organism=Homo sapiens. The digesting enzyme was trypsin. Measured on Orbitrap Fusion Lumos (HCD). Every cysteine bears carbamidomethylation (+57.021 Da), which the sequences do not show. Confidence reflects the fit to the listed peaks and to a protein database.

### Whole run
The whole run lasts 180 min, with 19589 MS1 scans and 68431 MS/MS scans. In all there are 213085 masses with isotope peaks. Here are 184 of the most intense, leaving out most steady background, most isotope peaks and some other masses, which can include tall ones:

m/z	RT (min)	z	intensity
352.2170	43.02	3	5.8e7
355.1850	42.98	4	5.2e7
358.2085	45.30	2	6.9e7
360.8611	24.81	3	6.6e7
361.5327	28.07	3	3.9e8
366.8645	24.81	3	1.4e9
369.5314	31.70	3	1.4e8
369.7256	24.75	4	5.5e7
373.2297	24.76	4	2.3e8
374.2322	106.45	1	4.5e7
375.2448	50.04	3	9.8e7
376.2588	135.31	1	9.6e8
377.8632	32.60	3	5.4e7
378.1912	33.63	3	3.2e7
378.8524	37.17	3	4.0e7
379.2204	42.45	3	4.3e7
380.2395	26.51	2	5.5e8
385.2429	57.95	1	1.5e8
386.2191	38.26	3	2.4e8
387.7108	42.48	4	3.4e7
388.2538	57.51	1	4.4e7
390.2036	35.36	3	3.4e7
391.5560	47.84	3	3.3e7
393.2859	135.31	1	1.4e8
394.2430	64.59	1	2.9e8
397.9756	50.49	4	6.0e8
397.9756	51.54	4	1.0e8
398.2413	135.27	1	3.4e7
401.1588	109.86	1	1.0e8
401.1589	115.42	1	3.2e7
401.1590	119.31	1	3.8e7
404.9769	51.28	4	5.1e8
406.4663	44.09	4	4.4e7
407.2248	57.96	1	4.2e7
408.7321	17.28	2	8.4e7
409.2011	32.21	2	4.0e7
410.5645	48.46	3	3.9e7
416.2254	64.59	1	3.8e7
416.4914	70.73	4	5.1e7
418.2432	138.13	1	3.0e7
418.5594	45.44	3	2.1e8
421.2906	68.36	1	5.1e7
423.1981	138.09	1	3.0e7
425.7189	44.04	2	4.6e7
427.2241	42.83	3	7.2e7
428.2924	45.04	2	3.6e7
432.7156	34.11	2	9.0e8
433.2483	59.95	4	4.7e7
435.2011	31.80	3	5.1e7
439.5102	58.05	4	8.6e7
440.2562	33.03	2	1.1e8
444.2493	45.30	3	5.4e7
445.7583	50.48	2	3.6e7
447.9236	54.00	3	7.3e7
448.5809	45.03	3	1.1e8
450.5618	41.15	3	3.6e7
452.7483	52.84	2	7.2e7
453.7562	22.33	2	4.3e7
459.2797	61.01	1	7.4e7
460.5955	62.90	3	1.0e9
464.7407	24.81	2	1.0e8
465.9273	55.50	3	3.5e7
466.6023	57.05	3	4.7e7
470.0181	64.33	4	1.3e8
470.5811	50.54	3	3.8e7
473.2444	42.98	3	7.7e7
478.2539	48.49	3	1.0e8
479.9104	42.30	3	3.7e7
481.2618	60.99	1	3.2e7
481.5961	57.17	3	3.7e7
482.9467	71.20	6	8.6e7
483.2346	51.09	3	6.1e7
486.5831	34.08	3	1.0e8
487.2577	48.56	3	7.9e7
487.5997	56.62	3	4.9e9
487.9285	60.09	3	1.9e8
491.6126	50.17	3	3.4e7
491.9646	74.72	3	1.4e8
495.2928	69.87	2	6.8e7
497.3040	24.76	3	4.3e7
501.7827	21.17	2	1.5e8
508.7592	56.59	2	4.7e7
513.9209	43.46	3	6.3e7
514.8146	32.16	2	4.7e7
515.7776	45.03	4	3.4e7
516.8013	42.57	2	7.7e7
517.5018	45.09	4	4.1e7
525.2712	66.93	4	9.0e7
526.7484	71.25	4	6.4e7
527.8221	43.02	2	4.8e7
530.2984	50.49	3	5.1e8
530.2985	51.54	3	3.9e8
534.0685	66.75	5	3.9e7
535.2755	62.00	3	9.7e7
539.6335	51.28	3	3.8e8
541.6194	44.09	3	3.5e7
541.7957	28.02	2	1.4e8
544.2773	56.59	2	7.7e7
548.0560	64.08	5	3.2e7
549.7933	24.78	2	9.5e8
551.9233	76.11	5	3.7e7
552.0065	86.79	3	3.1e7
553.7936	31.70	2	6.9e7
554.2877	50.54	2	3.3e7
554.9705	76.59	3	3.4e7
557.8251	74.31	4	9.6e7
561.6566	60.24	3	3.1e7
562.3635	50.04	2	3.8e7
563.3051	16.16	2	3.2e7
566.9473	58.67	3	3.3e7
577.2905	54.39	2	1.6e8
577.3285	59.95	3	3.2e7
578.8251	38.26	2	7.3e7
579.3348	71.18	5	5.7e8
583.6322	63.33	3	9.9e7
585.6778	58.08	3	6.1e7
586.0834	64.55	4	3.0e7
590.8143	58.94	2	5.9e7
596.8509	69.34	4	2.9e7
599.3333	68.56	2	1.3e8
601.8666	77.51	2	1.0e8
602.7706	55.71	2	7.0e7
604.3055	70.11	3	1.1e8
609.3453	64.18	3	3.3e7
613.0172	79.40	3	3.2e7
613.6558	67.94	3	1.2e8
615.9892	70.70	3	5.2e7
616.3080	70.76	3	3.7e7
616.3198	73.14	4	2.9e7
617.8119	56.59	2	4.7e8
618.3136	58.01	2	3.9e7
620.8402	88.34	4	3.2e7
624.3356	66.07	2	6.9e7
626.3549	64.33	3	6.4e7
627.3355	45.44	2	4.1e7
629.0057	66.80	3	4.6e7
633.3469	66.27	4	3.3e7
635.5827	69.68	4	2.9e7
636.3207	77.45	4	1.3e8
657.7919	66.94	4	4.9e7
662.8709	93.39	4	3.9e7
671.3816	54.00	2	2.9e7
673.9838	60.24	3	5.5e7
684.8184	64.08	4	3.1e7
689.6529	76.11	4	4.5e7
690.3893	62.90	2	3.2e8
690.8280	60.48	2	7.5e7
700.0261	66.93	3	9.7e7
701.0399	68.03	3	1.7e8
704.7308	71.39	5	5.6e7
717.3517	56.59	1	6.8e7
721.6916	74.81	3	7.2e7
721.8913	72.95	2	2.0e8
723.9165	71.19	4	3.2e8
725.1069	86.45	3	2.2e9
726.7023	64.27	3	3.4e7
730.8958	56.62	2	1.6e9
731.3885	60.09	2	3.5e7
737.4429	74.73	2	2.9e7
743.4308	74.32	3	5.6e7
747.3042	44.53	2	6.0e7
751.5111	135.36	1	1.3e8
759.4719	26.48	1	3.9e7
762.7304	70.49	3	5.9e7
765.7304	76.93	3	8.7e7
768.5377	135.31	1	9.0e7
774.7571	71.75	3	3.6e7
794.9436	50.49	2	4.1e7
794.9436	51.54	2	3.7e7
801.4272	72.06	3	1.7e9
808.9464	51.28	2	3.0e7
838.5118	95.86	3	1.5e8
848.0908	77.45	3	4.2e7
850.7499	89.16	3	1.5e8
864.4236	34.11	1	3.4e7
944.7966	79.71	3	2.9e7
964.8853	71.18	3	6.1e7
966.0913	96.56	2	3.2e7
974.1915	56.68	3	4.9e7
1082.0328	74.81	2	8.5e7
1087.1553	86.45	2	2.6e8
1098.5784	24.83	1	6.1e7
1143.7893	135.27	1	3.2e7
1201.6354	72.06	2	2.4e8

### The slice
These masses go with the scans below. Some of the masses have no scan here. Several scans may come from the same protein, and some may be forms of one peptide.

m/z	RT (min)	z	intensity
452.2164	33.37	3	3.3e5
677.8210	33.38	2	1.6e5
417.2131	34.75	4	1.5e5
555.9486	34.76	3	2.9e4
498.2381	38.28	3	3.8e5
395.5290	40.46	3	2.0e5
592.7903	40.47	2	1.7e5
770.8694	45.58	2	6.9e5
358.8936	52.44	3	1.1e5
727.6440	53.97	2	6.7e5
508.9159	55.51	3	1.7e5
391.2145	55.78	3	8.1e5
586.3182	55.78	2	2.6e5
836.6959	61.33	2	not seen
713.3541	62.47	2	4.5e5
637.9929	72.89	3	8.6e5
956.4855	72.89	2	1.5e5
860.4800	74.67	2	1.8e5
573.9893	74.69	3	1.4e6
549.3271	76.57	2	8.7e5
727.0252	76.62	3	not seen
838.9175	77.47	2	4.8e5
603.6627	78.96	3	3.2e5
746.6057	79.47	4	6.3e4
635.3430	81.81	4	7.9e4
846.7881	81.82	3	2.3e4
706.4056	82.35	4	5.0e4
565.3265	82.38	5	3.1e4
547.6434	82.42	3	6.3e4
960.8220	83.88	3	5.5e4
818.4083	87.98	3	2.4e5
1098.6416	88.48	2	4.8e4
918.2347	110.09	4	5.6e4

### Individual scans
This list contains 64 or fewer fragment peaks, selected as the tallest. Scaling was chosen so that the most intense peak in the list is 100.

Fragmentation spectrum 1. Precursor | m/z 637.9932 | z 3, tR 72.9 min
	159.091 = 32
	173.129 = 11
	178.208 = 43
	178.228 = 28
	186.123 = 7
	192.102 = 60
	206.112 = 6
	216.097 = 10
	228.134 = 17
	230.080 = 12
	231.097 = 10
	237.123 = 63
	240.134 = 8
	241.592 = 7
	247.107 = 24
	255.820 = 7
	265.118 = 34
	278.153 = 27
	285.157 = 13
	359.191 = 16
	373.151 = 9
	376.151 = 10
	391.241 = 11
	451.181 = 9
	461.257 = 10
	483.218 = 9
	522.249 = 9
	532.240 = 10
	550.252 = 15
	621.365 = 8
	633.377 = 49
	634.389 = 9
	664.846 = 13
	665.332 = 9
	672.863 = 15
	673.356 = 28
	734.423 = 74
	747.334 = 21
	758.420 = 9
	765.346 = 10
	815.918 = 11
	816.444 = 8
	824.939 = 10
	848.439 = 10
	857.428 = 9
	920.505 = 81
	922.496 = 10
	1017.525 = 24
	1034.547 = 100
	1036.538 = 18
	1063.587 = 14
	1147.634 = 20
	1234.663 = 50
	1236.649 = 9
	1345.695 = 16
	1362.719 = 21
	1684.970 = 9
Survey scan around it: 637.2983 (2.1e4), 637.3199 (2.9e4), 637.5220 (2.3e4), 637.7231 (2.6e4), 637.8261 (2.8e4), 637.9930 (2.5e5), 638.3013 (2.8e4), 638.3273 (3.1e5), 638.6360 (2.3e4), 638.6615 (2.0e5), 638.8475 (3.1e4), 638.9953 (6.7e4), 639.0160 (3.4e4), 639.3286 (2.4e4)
Ion assignments: 159.091 imm(W), 216.097 int QS, 228.134 int VQ, 231.097 int TE, 237.123 a2, 247.107 b2-H2O, 265.118 b2, 278.153 y2, 285.157 int GVQ, 376.151 b3-H2O, 391.241 y3, 451.181 b4, 532.240 b5-H2O, 550.252 b5, 633.377 y4, 672.863 y10-H2O++, 673.356 y10-NH3++, 734.423 y5, 747.334 b7-H2O, 765.346 b7, 815.918 y13-NH3++, 920.505 y6, 1017.525 y7-NH3, 1034.547 y7, 1147.634 y8, 1234.663 y9, 1345.695 y10-NH3, 1362.719 y10
Proposed peptide: YTEGVQSLNWTK(gg)IMK - 0.99
From: FACT complex subunit SPT16 (SUPT16H, Q9Y5B9)

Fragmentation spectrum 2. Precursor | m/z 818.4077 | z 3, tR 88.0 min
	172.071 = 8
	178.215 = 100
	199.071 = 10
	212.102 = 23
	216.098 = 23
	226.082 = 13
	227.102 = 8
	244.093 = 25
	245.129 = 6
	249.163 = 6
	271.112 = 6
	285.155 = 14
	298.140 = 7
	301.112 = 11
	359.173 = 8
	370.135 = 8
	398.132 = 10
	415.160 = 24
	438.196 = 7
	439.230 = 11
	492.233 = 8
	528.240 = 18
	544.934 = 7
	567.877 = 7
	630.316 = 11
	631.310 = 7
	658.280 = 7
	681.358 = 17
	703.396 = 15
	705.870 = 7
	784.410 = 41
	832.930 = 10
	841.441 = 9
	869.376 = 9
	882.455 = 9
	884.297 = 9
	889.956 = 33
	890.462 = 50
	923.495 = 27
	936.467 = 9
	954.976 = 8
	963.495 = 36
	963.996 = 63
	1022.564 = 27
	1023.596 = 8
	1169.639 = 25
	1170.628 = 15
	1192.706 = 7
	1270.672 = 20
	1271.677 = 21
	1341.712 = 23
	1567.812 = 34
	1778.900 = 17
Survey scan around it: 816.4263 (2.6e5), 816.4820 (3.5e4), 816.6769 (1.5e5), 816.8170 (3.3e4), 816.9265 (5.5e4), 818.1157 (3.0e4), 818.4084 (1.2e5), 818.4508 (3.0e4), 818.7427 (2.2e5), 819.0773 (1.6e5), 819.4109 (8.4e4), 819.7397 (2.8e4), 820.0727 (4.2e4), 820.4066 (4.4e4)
Ion assignments: 172.071 int GN, 212.102 int PN, 216.098 a2, 226.082 b2-H2O, 227.102 int PE, 244.093 b2, 245.129 int FP, 285.155 int GNI, 298.140 int PEA, 301.112 b3, 359.173 int FPN, 398.132 b4-NH3, 415.160 b4, 438.196 int PNPE, 439.230 y3, 528.240 b5, 658.280 b6-NH3, 681.358 y5, 784.410 y12++, 841.441 y13++, 869.376 b8-NH3, 889.956 y14++, 890.462 y14++ iso1, 923.495 y6, 954.976 y15-NH3++, 963.495 y15++, 963.996 y15++ iso1, 1022.564 y7, 1169.639 y8, 1270.672 y9, 1271.677 y9 iso1, 1341.712 y10, 1567.812 y12, 1778.900 y14
Proposed peptide: NEGNIFPNPEATFVK(gg)EITYR - 0.99
From: FACT complex subunit SPT16 (SUPT16H, Q9Y5B9)

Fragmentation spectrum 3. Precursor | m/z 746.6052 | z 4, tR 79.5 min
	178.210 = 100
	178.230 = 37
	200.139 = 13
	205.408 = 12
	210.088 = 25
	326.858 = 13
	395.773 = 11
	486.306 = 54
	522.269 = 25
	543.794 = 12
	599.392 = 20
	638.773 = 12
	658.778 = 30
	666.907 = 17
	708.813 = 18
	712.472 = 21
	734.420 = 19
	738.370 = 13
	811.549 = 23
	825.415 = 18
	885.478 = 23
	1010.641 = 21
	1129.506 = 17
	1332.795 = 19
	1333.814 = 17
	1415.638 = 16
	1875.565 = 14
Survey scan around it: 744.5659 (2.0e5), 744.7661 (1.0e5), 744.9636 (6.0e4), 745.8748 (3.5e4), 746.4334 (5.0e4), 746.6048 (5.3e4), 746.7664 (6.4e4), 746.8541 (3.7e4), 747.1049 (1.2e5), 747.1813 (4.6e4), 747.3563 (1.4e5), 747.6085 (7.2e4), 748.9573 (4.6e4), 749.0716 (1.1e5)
Ion assignments: 522.269 y4-H2O, 658.778 y12++, 738.370 b5-NH3, 825.415 y7, 1129.506 b9, 1415.638 y13
Proposed peptide: HLK(gg)DFAMDGLVNIVGGCCGSTPDHIR - 0.60
From: Methionine synthase (MTR, Q99707), if the peptide is right

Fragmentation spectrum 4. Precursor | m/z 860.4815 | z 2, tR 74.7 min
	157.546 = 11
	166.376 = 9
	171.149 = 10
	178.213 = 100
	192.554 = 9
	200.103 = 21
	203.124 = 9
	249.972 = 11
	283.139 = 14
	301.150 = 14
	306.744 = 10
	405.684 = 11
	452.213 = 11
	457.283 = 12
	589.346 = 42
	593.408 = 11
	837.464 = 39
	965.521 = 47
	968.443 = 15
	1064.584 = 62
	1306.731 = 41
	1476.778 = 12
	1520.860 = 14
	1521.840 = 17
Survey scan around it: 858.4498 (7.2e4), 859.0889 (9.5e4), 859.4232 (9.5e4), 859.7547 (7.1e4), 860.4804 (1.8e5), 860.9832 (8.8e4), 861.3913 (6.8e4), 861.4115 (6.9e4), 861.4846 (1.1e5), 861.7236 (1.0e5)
Ion assignments: 200.103 b2, 283.139 b3-H2O, 301.150 b3, 589.346 y5, 837.464 y7, 965.521 y8, 1064.584 y9, 1306.731 y10, 1520.860 y12
Proposed peptide: AQTLK(gg)VQTFPFLGR - 0.99
From: DNA polymerase delta catalytic subunit (POLD1, P28340)

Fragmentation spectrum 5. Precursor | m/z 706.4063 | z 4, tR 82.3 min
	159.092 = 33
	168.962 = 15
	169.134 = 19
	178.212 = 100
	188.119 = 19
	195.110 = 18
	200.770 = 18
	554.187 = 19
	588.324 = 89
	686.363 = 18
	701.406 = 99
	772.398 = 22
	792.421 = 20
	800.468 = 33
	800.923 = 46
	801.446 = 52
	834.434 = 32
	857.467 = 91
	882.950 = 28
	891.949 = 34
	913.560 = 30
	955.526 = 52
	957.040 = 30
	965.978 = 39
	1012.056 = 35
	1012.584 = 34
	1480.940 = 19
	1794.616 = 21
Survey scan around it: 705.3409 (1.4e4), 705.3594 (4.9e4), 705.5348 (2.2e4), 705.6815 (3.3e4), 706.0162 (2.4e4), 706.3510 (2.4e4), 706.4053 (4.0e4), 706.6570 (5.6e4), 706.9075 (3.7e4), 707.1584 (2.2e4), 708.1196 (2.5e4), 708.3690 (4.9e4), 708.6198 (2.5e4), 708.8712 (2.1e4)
Ion assignments: 588.324 y4, 701.406 y5, 792.421 b14-NH3++, 800.468 y6, 800.923 b14++, 834.434 b7, 857.467 b15++, 913.560 y7, 955.526 b17++, 1012.056 b18++
Proposed peptide: NELHNLLDKPQLQGIPVLVLGNK(gg)R - 0.90
From: ADP-ribosylation factor-like protein 8B (ARL8B, Q9NVJ2) (or a close relative)

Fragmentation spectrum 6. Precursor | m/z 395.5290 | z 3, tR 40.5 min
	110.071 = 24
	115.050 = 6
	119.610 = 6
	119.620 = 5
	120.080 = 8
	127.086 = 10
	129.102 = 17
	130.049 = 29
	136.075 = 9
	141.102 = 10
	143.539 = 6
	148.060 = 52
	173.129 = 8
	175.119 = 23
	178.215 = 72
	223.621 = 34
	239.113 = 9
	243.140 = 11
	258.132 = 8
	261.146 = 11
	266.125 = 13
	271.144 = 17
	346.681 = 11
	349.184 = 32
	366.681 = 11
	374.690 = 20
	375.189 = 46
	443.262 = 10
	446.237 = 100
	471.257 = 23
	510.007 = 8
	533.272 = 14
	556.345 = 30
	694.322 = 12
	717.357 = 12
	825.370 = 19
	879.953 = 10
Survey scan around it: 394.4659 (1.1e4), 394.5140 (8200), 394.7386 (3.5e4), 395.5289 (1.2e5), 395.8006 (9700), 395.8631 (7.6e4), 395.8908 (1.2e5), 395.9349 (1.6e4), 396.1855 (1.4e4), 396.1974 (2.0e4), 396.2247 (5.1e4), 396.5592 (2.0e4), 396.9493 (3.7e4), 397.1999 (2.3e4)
Ion assignments: 110.071 imm(H), 130.049 y1-H2O, 148.060 y1, 261.146 y2, 266.125 b2, 694.322 b5, 825.370 b6
Proposed peptide: HQK(gg)GEMVLE - 0.99
From: Sphingolipid delta(4)-desaturase DES1 (DEGS1, O15121)

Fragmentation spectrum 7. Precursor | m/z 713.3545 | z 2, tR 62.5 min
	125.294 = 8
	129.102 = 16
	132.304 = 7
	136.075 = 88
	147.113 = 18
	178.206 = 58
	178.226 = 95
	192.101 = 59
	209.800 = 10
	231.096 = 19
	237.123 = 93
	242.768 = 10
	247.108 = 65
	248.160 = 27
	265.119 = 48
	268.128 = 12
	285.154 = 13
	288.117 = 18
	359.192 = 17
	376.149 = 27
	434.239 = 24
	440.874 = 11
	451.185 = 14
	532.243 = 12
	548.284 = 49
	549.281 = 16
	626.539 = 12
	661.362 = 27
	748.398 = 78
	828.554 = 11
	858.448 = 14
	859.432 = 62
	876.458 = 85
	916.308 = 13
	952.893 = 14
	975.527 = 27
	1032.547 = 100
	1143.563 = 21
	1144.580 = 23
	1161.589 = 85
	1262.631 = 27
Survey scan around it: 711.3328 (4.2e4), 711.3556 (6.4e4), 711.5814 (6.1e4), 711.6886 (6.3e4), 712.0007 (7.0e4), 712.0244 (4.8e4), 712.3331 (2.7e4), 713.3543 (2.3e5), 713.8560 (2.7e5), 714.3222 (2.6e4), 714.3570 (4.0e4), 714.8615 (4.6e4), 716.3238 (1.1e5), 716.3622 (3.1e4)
Against scan 1, the neutral mass is about 486.26 Da lighter. The peaks in common include scan 1's b2 and b4. Moved by the same mass: scan 1's y4 to 147.113 (y1 here), y5 to 248.160 (y2 here), y6 to 434.239 (y3 here), y7 to 548.284 (y4 here), y8 to 661.362 (y5 here).
Ion assignments: 129.102 y1-H2O, 136.075 imm(Y), 147.113 y1, 231.096 int TE, 237.123 a2, 247.108 b2-H2O, 248.160 y2, 265.119 b2, 285.154 int GVQ, 288.117 int TEG, 376.149 b3-H2O, 434.239 y3, 451.185 b4, 532.243 b5-H2O, 548.284 y4, 661.362 y5, 748.398 y6, 858.448 y7-H2O, 859.432 y7-NH3, 876.458 y7, 975.527 y8, 1032.547 y9, 1161.589 y10, 1262.631 y11
Proposed peptide: YTEGVQSLNWTK - 0.99
From: FACT complex subunit SPT16 (SUPT16H, Q9Y5B9)

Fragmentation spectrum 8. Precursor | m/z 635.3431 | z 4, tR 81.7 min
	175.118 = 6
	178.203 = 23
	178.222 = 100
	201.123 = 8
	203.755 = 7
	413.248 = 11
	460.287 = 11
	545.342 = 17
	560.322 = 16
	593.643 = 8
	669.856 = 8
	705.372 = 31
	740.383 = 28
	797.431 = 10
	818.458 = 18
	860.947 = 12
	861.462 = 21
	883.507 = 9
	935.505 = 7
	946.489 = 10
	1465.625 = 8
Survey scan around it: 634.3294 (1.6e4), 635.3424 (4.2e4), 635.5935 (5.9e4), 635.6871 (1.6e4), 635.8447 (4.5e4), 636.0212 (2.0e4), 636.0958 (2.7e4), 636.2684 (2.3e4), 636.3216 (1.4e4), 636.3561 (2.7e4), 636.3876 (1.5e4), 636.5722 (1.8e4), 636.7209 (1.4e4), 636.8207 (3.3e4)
Ion assignments: 175.118 y1, 413.248 b3, 545.342 y5, 560.322 b4, 705.372 y6, 740.383 b12++, 818.458 y7, 860.947 b14++
Proposed peptide: K(gg)GIFPEPERDPVIQICSLGLR - 0.90
From: DNA polymerase delta catalytic subunit (POLD1, P28340)

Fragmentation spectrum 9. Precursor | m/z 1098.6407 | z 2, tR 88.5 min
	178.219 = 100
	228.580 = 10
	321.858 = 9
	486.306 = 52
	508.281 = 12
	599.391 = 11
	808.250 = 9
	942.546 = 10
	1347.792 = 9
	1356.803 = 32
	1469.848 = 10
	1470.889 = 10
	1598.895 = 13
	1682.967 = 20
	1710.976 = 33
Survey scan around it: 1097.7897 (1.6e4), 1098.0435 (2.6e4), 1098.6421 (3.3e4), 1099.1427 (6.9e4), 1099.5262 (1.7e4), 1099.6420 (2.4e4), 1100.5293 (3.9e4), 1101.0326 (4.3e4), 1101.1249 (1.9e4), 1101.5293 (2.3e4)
Ion assignments: none
Proposed peptide: none found

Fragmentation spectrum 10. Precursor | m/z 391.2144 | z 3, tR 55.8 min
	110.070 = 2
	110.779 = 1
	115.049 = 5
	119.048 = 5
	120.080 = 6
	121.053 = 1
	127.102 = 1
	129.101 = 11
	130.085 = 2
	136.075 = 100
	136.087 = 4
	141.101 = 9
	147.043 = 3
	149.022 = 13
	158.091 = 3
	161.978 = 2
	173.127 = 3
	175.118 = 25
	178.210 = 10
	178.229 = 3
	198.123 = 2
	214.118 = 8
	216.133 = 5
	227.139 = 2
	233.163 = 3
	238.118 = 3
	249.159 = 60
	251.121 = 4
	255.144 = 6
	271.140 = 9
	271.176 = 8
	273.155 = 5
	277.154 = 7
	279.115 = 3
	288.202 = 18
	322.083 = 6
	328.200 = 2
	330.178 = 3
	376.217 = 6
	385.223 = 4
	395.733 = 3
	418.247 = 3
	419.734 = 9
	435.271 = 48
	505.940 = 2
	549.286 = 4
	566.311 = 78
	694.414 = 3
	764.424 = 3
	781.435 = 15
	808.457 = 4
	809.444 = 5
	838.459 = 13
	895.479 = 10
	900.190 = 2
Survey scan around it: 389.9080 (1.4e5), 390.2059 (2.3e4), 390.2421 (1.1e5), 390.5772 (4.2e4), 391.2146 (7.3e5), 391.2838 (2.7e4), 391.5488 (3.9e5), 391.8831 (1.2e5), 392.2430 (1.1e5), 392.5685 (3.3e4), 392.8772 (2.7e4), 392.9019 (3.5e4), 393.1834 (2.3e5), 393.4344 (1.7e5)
Ion assignments: 120.080 imm(F), 136.075 imm(Y), 158.091 y1-NH3, 175.118 y1, 249.159 a2, 251.121 int MF-CO, 271.176 y2-NH3, 277.154 b2, 279.115 int MF, 288.202 y2, 330.178 int SK(gg), 418.247 y3-NH3, 435.271 y3, 549.286 y4-NH3, 566.311 y4, 895.479 y6
Proposed peptide: YISK(gg)MFLR - 0.99
From: Small nuclear ribonucleoprotein Sm D2 (SNRPD2, P62316)

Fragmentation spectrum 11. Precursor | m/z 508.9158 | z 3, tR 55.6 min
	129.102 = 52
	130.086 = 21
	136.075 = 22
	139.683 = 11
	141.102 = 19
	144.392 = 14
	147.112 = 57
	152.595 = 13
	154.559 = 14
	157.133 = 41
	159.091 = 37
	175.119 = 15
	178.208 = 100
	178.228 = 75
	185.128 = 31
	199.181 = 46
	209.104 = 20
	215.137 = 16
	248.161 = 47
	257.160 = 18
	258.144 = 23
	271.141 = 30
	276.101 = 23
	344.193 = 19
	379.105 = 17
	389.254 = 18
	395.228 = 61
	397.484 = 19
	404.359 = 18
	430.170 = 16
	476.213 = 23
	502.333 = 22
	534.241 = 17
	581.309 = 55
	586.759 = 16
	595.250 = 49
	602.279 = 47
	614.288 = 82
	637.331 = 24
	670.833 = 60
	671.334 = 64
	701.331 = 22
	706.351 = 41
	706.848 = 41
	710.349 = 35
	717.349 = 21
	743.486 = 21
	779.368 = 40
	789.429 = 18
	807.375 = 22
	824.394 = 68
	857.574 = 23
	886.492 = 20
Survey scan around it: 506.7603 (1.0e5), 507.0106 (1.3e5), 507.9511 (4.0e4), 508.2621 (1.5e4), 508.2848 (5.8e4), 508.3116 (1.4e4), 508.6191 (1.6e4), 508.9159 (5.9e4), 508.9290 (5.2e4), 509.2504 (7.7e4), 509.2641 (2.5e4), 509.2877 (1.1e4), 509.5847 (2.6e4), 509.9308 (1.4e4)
Ion assignments: 129.102 y1-H2O, 130.086 y1-NH3, 147.112 y1, 159.091 imm(W), 248.161 y2, 344.193 b2, 395.228 y3, 430.170 int NEW, 581.309 y4, 602.279 b4, 710.349 y5, 807.375 y6-NH3, 824.394 y6
Proposed peptide: TK(gg)EEVNEWFTK - 0.99
From: mRNA turnover protein 4 homolog (MRTO4, Q9UKD2)

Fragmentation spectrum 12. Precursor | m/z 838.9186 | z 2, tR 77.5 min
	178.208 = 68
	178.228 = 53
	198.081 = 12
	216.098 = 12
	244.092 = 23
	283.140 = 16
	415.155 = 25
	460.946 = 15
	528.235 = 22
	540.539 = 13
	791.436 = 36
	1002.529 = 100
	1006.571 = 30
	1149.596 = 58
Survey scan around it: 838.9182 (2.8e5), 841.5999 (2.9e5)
Relative to scan 2, the neutral mass is about 776.38 Da lighter. Recurring here: that scan's b2, b4 and b5. Moved by the same mass: that scan's y12 to 791.436 (y7 here), y14 to 1002.529 (y9 here).
Ion assignments: 216.098 a2, 244.092 b2, 415.155 b4, 528.235 b5, 791.436 y7, 1002.529 y9, 1149.596 y10
Proposed peptide: NEGNIFPNPEATFVK - 0.90
From: FACT complex subunit SPT16 (SUPT16H, Q9Y5B9)

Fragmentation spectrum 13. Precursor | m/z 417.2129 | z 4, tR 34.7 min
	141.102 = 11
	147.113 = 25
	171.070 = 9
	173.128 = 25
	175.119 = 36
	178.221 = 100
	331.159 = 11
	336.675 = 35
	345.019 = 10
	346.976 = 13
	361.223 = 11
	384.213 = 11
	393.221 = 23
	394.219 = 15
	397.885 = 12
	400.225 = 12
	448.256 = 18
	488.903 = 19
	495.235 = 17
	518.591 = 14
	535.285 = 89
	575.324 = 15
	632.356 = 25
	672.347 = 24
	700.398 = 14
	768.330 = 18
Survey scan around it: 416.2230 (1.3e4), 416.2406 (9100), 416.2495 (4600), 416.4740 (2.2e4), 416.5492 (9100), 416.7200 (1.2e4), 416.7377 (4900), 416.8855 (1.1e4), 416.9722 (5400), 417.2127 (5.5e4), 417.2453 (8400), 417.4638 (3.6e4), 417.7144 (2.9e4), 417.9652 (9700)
Ion assignments: 175.119 y1, 336.675 y6++, 361.223 y3, 384.213 y7-H2O++, 393.221 y7++, 448.256 y4, 495.235 int DHK(gg), 535.285 y5, 672.347 y6
Proposed peptide: LASDHK(gg)DIHSSVSR - 0.90
From: E3 ubiquitin-protein transferase RMND5A (RMND5A, Q9H871) (or a close relative)

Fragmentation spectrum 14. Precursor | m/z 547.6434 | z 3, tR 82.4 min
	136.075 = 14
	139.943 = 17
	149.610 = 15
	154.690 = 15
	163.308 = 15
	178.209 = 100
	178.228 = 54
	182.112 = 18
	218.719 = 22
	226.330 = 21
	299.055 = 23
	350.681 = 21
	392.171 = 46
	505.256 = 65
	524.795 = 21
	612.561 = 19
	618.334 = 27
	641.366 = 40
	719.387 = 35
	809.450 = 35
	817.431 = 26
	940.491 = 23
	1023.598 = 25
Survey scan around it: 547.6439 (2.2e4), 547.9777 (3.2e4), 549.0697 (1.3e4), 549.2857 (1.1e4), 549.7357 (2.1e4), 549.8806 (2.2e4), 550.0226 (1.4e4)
Ion assignments: 392.171 y3, 505.256 y4, 618.334 y5, 641.366 b5, 719.387 y6, 809.450 b7, 1023.598 b9
Proposed peptide: DGK(gg)LLPAITILGCR - 0.90
From: Mannose-1-phosphate guanylyltransferase regulatory subunit alpha (GMPPA, Q96IJ6)

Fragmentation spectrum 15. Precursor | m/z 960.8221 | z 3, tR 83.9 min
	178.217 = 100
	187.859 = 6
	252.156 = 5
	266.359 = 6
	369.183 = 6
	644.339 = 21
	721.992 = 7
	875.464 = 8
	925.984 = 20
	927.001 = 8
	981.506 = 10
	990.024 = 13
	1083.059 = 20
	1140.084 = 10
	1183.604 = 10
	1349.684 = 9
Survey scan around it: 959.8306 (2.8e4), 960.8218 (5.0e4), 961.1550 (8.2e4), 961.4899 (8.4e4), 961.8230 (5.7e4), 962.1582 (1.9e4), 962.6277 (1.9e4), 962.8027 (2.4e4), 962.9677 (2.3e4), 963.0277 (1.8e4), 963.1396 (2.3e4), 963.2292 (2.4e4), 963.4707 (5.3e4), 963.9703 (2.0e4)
Ion assignments: 369.183 b4-H2O, 644.339 y6, 875.464 y15++, 925.984 y16++, 981.506 y17-NH3++, 990.024 y17++, 1083.059 y18++
Proposed peptide: LASDESLWQTLDLTGK(gg)NLHPDVTGR - 0.60
From: S-phase kinase-associated protein 2 (SKP2, Q13309), if the peptide is right

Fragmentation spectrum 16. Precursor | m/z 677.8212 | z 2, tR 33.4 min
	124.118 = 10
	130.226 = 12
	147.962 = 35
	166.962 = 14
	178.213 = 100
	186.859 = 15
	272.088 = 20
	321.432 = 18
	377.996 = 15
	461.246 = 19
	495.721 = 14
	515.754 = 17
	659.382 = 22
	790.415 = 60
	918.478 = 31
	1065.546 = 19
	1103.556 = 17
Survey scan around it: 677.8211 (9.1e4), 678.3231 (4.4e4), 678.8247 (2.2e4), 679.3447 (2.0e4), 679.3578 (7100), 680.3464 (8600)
Ion assignments: 272.088 b3-H2O, 461.246 y4, 790.415 y6, 918.478 y7, 1065.546 y8
Proposed peptide: DSSFQSK(gg)QTGR - 0.90
From: DNA polymerase delta catalytic subunit (POLD1, P28340)

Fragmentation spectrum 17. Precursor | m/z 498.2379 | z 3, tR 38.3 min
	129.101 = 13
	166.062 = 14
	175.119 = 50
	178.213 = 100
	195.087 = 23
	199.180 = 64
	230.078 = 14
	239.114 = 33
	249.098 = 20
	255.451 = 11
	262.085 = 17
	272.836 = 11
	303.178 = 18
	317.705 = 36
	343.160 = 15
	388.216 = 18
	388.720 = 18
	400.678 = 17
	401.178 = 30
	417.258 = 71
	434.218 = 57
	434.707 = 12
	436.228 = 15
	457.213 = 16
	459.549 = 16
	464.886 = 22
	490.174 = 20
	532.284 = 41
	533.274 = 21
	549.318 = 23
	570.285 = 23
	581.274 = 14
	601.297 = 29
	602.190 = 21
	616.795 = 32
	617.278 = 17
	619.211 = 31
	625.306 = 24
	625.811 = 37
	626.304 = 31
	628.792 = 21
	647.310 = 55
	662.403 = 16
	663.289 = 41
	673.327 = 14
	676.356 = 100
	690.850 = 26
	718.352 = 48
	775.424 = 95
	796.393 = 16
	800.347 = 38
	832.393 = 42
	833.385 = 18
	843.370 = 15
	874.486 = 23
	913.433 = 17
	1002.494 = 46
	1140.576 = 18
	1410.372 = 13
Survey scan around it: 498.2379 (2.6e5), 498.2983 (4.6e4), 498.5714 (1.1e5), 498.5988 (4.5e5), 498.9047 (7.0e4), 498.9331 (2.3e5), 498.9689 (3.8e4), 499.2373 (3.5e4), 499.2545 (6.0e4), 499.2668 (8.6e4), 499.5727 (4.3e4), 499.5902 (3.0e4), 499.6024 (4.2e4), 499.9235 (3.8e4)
Ion assignments: 175.119 y1, 262.085 b2, 303.178 y2, 343.160 int NEV, 388.216 y5++, 434.218 y3, 490.174 b4, 602.190 b5-NH3, 619.211 b5, 676.356 y4, 775.424 y5, 874.486 y6
Proposed peptide: TCNNEVVK(gg)MQR - 0.99
From: Mediator of RNA polymerase II transcription subunit 6 (MED6, O75586)

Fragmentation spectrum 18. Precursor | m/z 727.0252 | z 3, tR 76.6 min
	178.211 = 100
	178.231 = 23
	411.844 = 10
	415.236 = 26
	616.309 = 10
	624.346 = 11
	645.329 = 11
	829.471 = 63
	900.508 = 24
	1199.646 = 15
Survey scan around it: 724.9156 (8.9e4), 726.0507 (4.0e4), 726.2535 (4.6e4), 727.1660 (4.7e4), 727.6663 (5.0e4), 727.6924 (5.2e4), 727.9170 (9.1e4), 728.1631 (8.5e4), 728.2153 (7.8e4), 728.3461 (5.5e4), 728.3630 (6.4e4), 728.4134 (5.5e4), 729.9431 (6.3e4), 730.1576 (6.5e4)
Ion assignments: 415.236 y6++, 829.471 y6, 900.508 y7, 1199.646 y10
Proposed peptide: YNSSVNEWAEVAPMLK(gg)AR - 0.60
From: Kelch-like protein 21 (KLHL21, Q9UJP4), if the peptide is right

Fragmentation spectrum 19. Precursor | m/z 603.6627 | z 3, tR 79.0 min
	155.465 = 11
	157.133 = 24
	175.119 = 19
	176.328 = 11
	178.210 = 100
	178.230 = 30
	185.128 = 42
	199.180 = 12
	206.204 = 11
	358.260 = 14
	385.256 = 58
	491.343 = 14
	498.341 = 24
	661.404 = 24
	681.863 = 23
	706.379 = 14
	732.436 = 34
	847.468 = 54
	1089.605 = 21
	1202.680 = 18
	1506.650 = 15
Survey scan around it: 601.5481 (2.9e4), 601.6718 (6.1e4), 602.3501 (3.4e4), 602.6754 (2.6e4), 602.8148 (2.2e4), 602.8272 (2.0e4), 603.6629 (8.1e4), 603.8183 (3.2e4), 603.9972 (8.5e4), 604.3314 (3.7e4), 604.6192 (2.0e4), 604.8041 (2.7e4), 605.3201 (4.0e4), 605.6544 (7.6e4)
Ion assignments: 157.133 a2, 175.119 y1, 185.128 b2, 385.256 y3, 498.341 y4, 661.404 y5, 681.863 y10++, 732.436 y6, 847.468 y7, 1089.605 y8, 1202.680 y9
Proposed peptide: LAVYCLK(gg)DAYLPLR - 0.99
From: DNA polymerase delta catalytic subunit (POLD1, P28340)

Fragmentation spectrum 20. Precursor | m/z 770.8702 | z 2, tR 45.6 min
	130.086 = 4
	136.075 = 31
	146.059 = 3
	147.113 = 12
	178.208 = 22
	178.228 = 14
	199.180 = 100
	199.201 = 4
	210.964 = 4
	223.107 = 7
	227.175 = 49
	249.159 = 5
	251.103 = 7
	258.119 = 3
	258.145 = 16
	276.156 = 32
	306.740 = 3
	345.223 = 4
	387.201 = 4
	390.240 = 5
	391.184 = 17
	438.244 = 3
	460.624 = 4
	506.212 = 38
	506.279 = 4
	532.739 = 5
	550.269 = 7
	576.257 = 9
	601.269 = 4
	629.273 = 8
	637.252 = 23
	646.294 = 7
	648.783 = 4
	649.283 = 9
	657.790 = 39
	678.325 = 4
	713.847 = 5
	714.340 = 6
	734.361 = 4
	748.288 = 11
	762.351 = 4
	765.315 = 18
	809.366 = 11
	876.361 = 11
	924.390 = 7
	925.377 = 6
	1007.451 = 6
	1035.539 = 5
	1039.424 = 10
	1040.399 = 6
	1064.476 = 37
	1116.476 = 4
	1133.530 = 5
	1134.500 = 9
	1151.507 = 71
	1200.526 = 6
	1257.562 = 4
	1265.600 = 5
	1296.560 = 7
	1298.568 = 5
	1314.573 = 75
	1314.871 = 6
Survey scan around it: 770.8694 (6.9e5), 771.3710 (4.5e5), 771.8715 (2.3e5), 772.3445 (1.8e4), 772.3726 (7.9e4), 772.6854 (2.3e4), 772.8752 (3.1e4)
Ion assignments: 130.086 y1-NH3, 147.113 y1, 258.145 y2-H2O, 276.156 y2, 762.351 p-NH3++, 1039.424 b8, 1064.476 y9, 1134.500 b9-H2O, 1265.600 b10, 1298.568 y11
Proposed peptide: K(gg)SFNDDAM(ox)LIEK - 0.65
From: Methylcrotonoyl-CoA carboxylase subunit alpha, mitochondrial (MCCC1, Q96RQ3), if the peptide is right

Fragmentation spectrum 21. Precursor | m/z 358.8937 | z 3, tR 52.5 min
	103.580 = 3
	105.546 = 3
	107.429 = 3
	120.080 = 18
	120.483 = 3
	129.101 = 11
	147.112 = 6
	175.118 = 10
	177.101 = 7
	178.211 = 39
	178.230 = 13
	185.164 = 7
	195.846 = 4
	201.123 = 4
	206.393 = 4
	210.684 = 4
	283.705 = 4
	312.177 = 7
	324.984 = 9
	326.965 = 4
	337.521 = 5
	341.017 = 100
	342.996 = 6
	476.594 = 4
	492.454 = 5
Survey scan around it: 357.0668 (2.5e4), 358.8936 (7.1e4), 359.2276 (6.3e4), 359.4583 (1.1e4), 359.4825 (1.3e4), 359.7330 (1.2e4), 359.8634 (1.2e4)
Ion assignments: none
Proposed peptide: unassigned

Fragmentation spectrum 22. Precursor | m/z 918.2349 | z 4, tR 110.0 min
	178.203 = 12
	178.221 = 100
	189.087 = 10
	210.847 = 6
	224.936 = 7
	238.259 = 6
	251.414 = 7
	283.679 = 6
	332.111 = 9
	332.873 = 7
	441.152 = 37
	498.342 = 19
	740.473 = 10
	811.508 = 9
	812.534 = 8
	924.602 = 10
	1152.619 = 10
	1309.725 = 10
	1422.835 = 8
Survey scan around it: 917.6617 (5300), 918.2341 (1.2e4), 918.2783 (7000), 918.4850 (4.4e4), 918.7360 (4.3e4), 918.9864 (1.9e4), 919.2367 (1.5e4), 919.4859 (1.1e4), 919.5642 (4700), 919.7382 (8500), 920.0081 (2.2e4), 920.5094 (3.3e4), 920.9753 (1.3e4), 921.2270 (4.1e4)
Ion assignments: 189.087 a2, 332.111 b3, 498.342 y4, 740.473 y5, 811.508 y6, 924.602 y7, 1422.835 y11
Proposed peptide: SEDPLFVLEHSLPIDTQYYLEQQLAK(gg)PLLR - 0.60
From: DNA polymerase delta catalytic subunit (POLD1, P28340), if the peptide is right

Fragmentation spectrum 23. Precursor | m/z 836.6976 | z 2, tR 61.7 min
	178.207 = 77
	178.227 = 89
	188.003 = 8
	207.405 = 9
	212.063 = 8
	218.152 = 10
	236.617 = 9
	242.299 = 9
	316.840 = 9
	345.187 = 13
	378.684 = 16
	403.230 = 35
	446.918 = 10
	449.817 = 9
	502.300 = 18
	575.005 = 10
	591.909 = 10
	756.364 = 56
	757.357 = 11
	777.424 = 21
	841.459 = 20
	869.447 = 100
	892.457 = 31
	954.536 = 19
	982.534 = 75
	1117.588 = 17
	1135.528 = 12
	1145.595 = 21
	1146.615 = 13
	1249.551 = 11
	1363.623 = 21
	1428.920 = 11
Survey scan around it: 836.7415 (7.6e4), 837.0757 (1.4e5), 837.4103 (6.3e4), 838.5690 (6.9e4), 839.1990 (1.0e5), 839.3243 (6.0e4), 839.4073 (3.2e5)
Ion assignments: none
Proposed peptide: not identified
Several fragments fit a peptide of similar m/z: TSRPENAIIYNNNEDFQVGQAK [z=3] - 218.152 y2, 345.187 b3, 403.230 y4, 502.300 y5, 756.364 b7, 777.424 y7, 869.447 b8, 892.457 y8, 982.534 b9, 1145.595 b10, 1363.623 y12

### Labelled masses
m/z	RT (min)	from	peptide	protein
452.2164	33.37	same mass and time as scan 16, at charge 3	DSSFQSK(gg)QTGR	POLD1
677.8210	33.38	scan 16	DSSFQSK(gg)QTGR	POLD1
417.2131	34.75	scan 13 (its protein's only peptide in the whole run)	LASDHK(gg)DIHSSVSR	RMND5A (or a close relative) (rests on one peptide)
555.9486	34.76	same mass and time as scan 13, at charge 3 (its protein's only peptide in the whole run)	LASDHK(gg)DIHSSVSR	RMND5A (or a close relative) (rests on one peptide)
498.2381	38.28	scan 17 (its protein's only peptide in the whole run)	TCNNEVVK(gg)MQR	MED6 (rests on one peptide)
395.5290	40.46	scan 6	HQK(gg)GEMVLE	DEGS1
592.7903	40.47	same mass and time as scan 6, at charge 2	HQK(gg)GEMVLE	DEGS1
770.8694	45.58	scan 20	K(gg)SFNDDAM(ox)LIEK (uncertain)	MCCC1, if the peptide is right
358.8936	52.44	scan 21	unlabelled	-
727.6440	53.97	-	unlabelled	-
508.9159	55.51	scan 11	TK(gg)EEVNEWFTK	MRTO4
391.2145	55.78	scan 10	YISK(gg)MFLR	SNRPD2
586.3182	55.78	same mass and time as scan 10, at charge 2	YISK(gg)MFLR	SNRPD2
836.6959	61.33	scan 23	unlabelled	-
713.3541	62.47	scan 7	YTEGVQSLNWTK	SUPT16H
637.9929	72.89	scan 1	YTEGVQSLNWTK(gg)IMK	SUPT16H
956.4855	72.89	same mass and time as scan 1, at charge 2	YTEGVQSLNWTK(gg)IMK	SUPT16H
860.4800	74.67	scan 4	AQTLK(gg)VQTFPFLGR	POLD1
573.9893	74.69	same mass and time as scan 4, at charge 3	AQTLK(gg)VQTFPFLGR	POLD1
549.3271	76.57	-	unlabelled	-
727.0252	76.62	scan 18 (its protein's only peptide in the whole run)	YNSSVNEWAEVAPMLK(gg)AR (uncertain)	KLHL21, if the peptide is right (rests on one peptide)
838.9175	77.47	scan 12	NEGNIFPNPEATFVK	SUPT16H
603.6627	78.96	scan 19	LAVYCLK(gg)DAYLPLR	POLD1
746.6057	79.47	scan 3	HLK(gg)DFAMDGLVNIVGGCCGSTPDHIR (uncertain)	MTR, if the peptide is right
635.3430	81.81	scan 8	K(gg)GIFPEPERDPVIQICSLGLR	POLD1
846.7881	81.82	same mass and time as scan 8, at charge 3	K(gg)GIFPEPERDPVIQICSLGLR	POLD1
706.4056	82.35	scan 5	NELHNLLDKPQLQGIPVLVLGNK(gg)R	ARL8B (or a close relative)
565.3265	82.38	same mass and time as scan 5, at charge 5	NELHNLLDKPQLQGIPVLVLGNK(gg)R	ARL8B (or a close relative)
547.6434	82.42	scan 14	DGK(gg)LLPAITILGCR	GMPPA
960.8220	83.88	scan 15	LASDESLWQTLDLTGK(gg)NLHPDVTGR (uncertain)	SKP2, if the peptide is right
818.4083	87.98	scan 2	NEGNIFPNPEATFVK(gg)EITYR	SUPT16H
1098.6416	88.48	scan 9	unlabelled	-
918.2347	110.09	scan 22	SEDPLFVLEHSLPIDTQYYLEQQLAK(gg)PLLR (uncertain)	POLD1, if the peptide is right

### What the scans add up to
- Scans 1, 2, 7 and 12: 4 peptides of FACT complex subunit SPT16 (SUPT16H, Q9Y5B9). These scans cover residues 582-601 and 893-907 of its 1047 residues.
- Scans 4, 8, 16 and 19: 4 peptides of DNA polymerase delta catalytic subunit (POLD1, P28340). These scans cover residues 323-343, 410-423, 433-443 and 508-521 of its 1107 residues. Scan 22 may belong here too.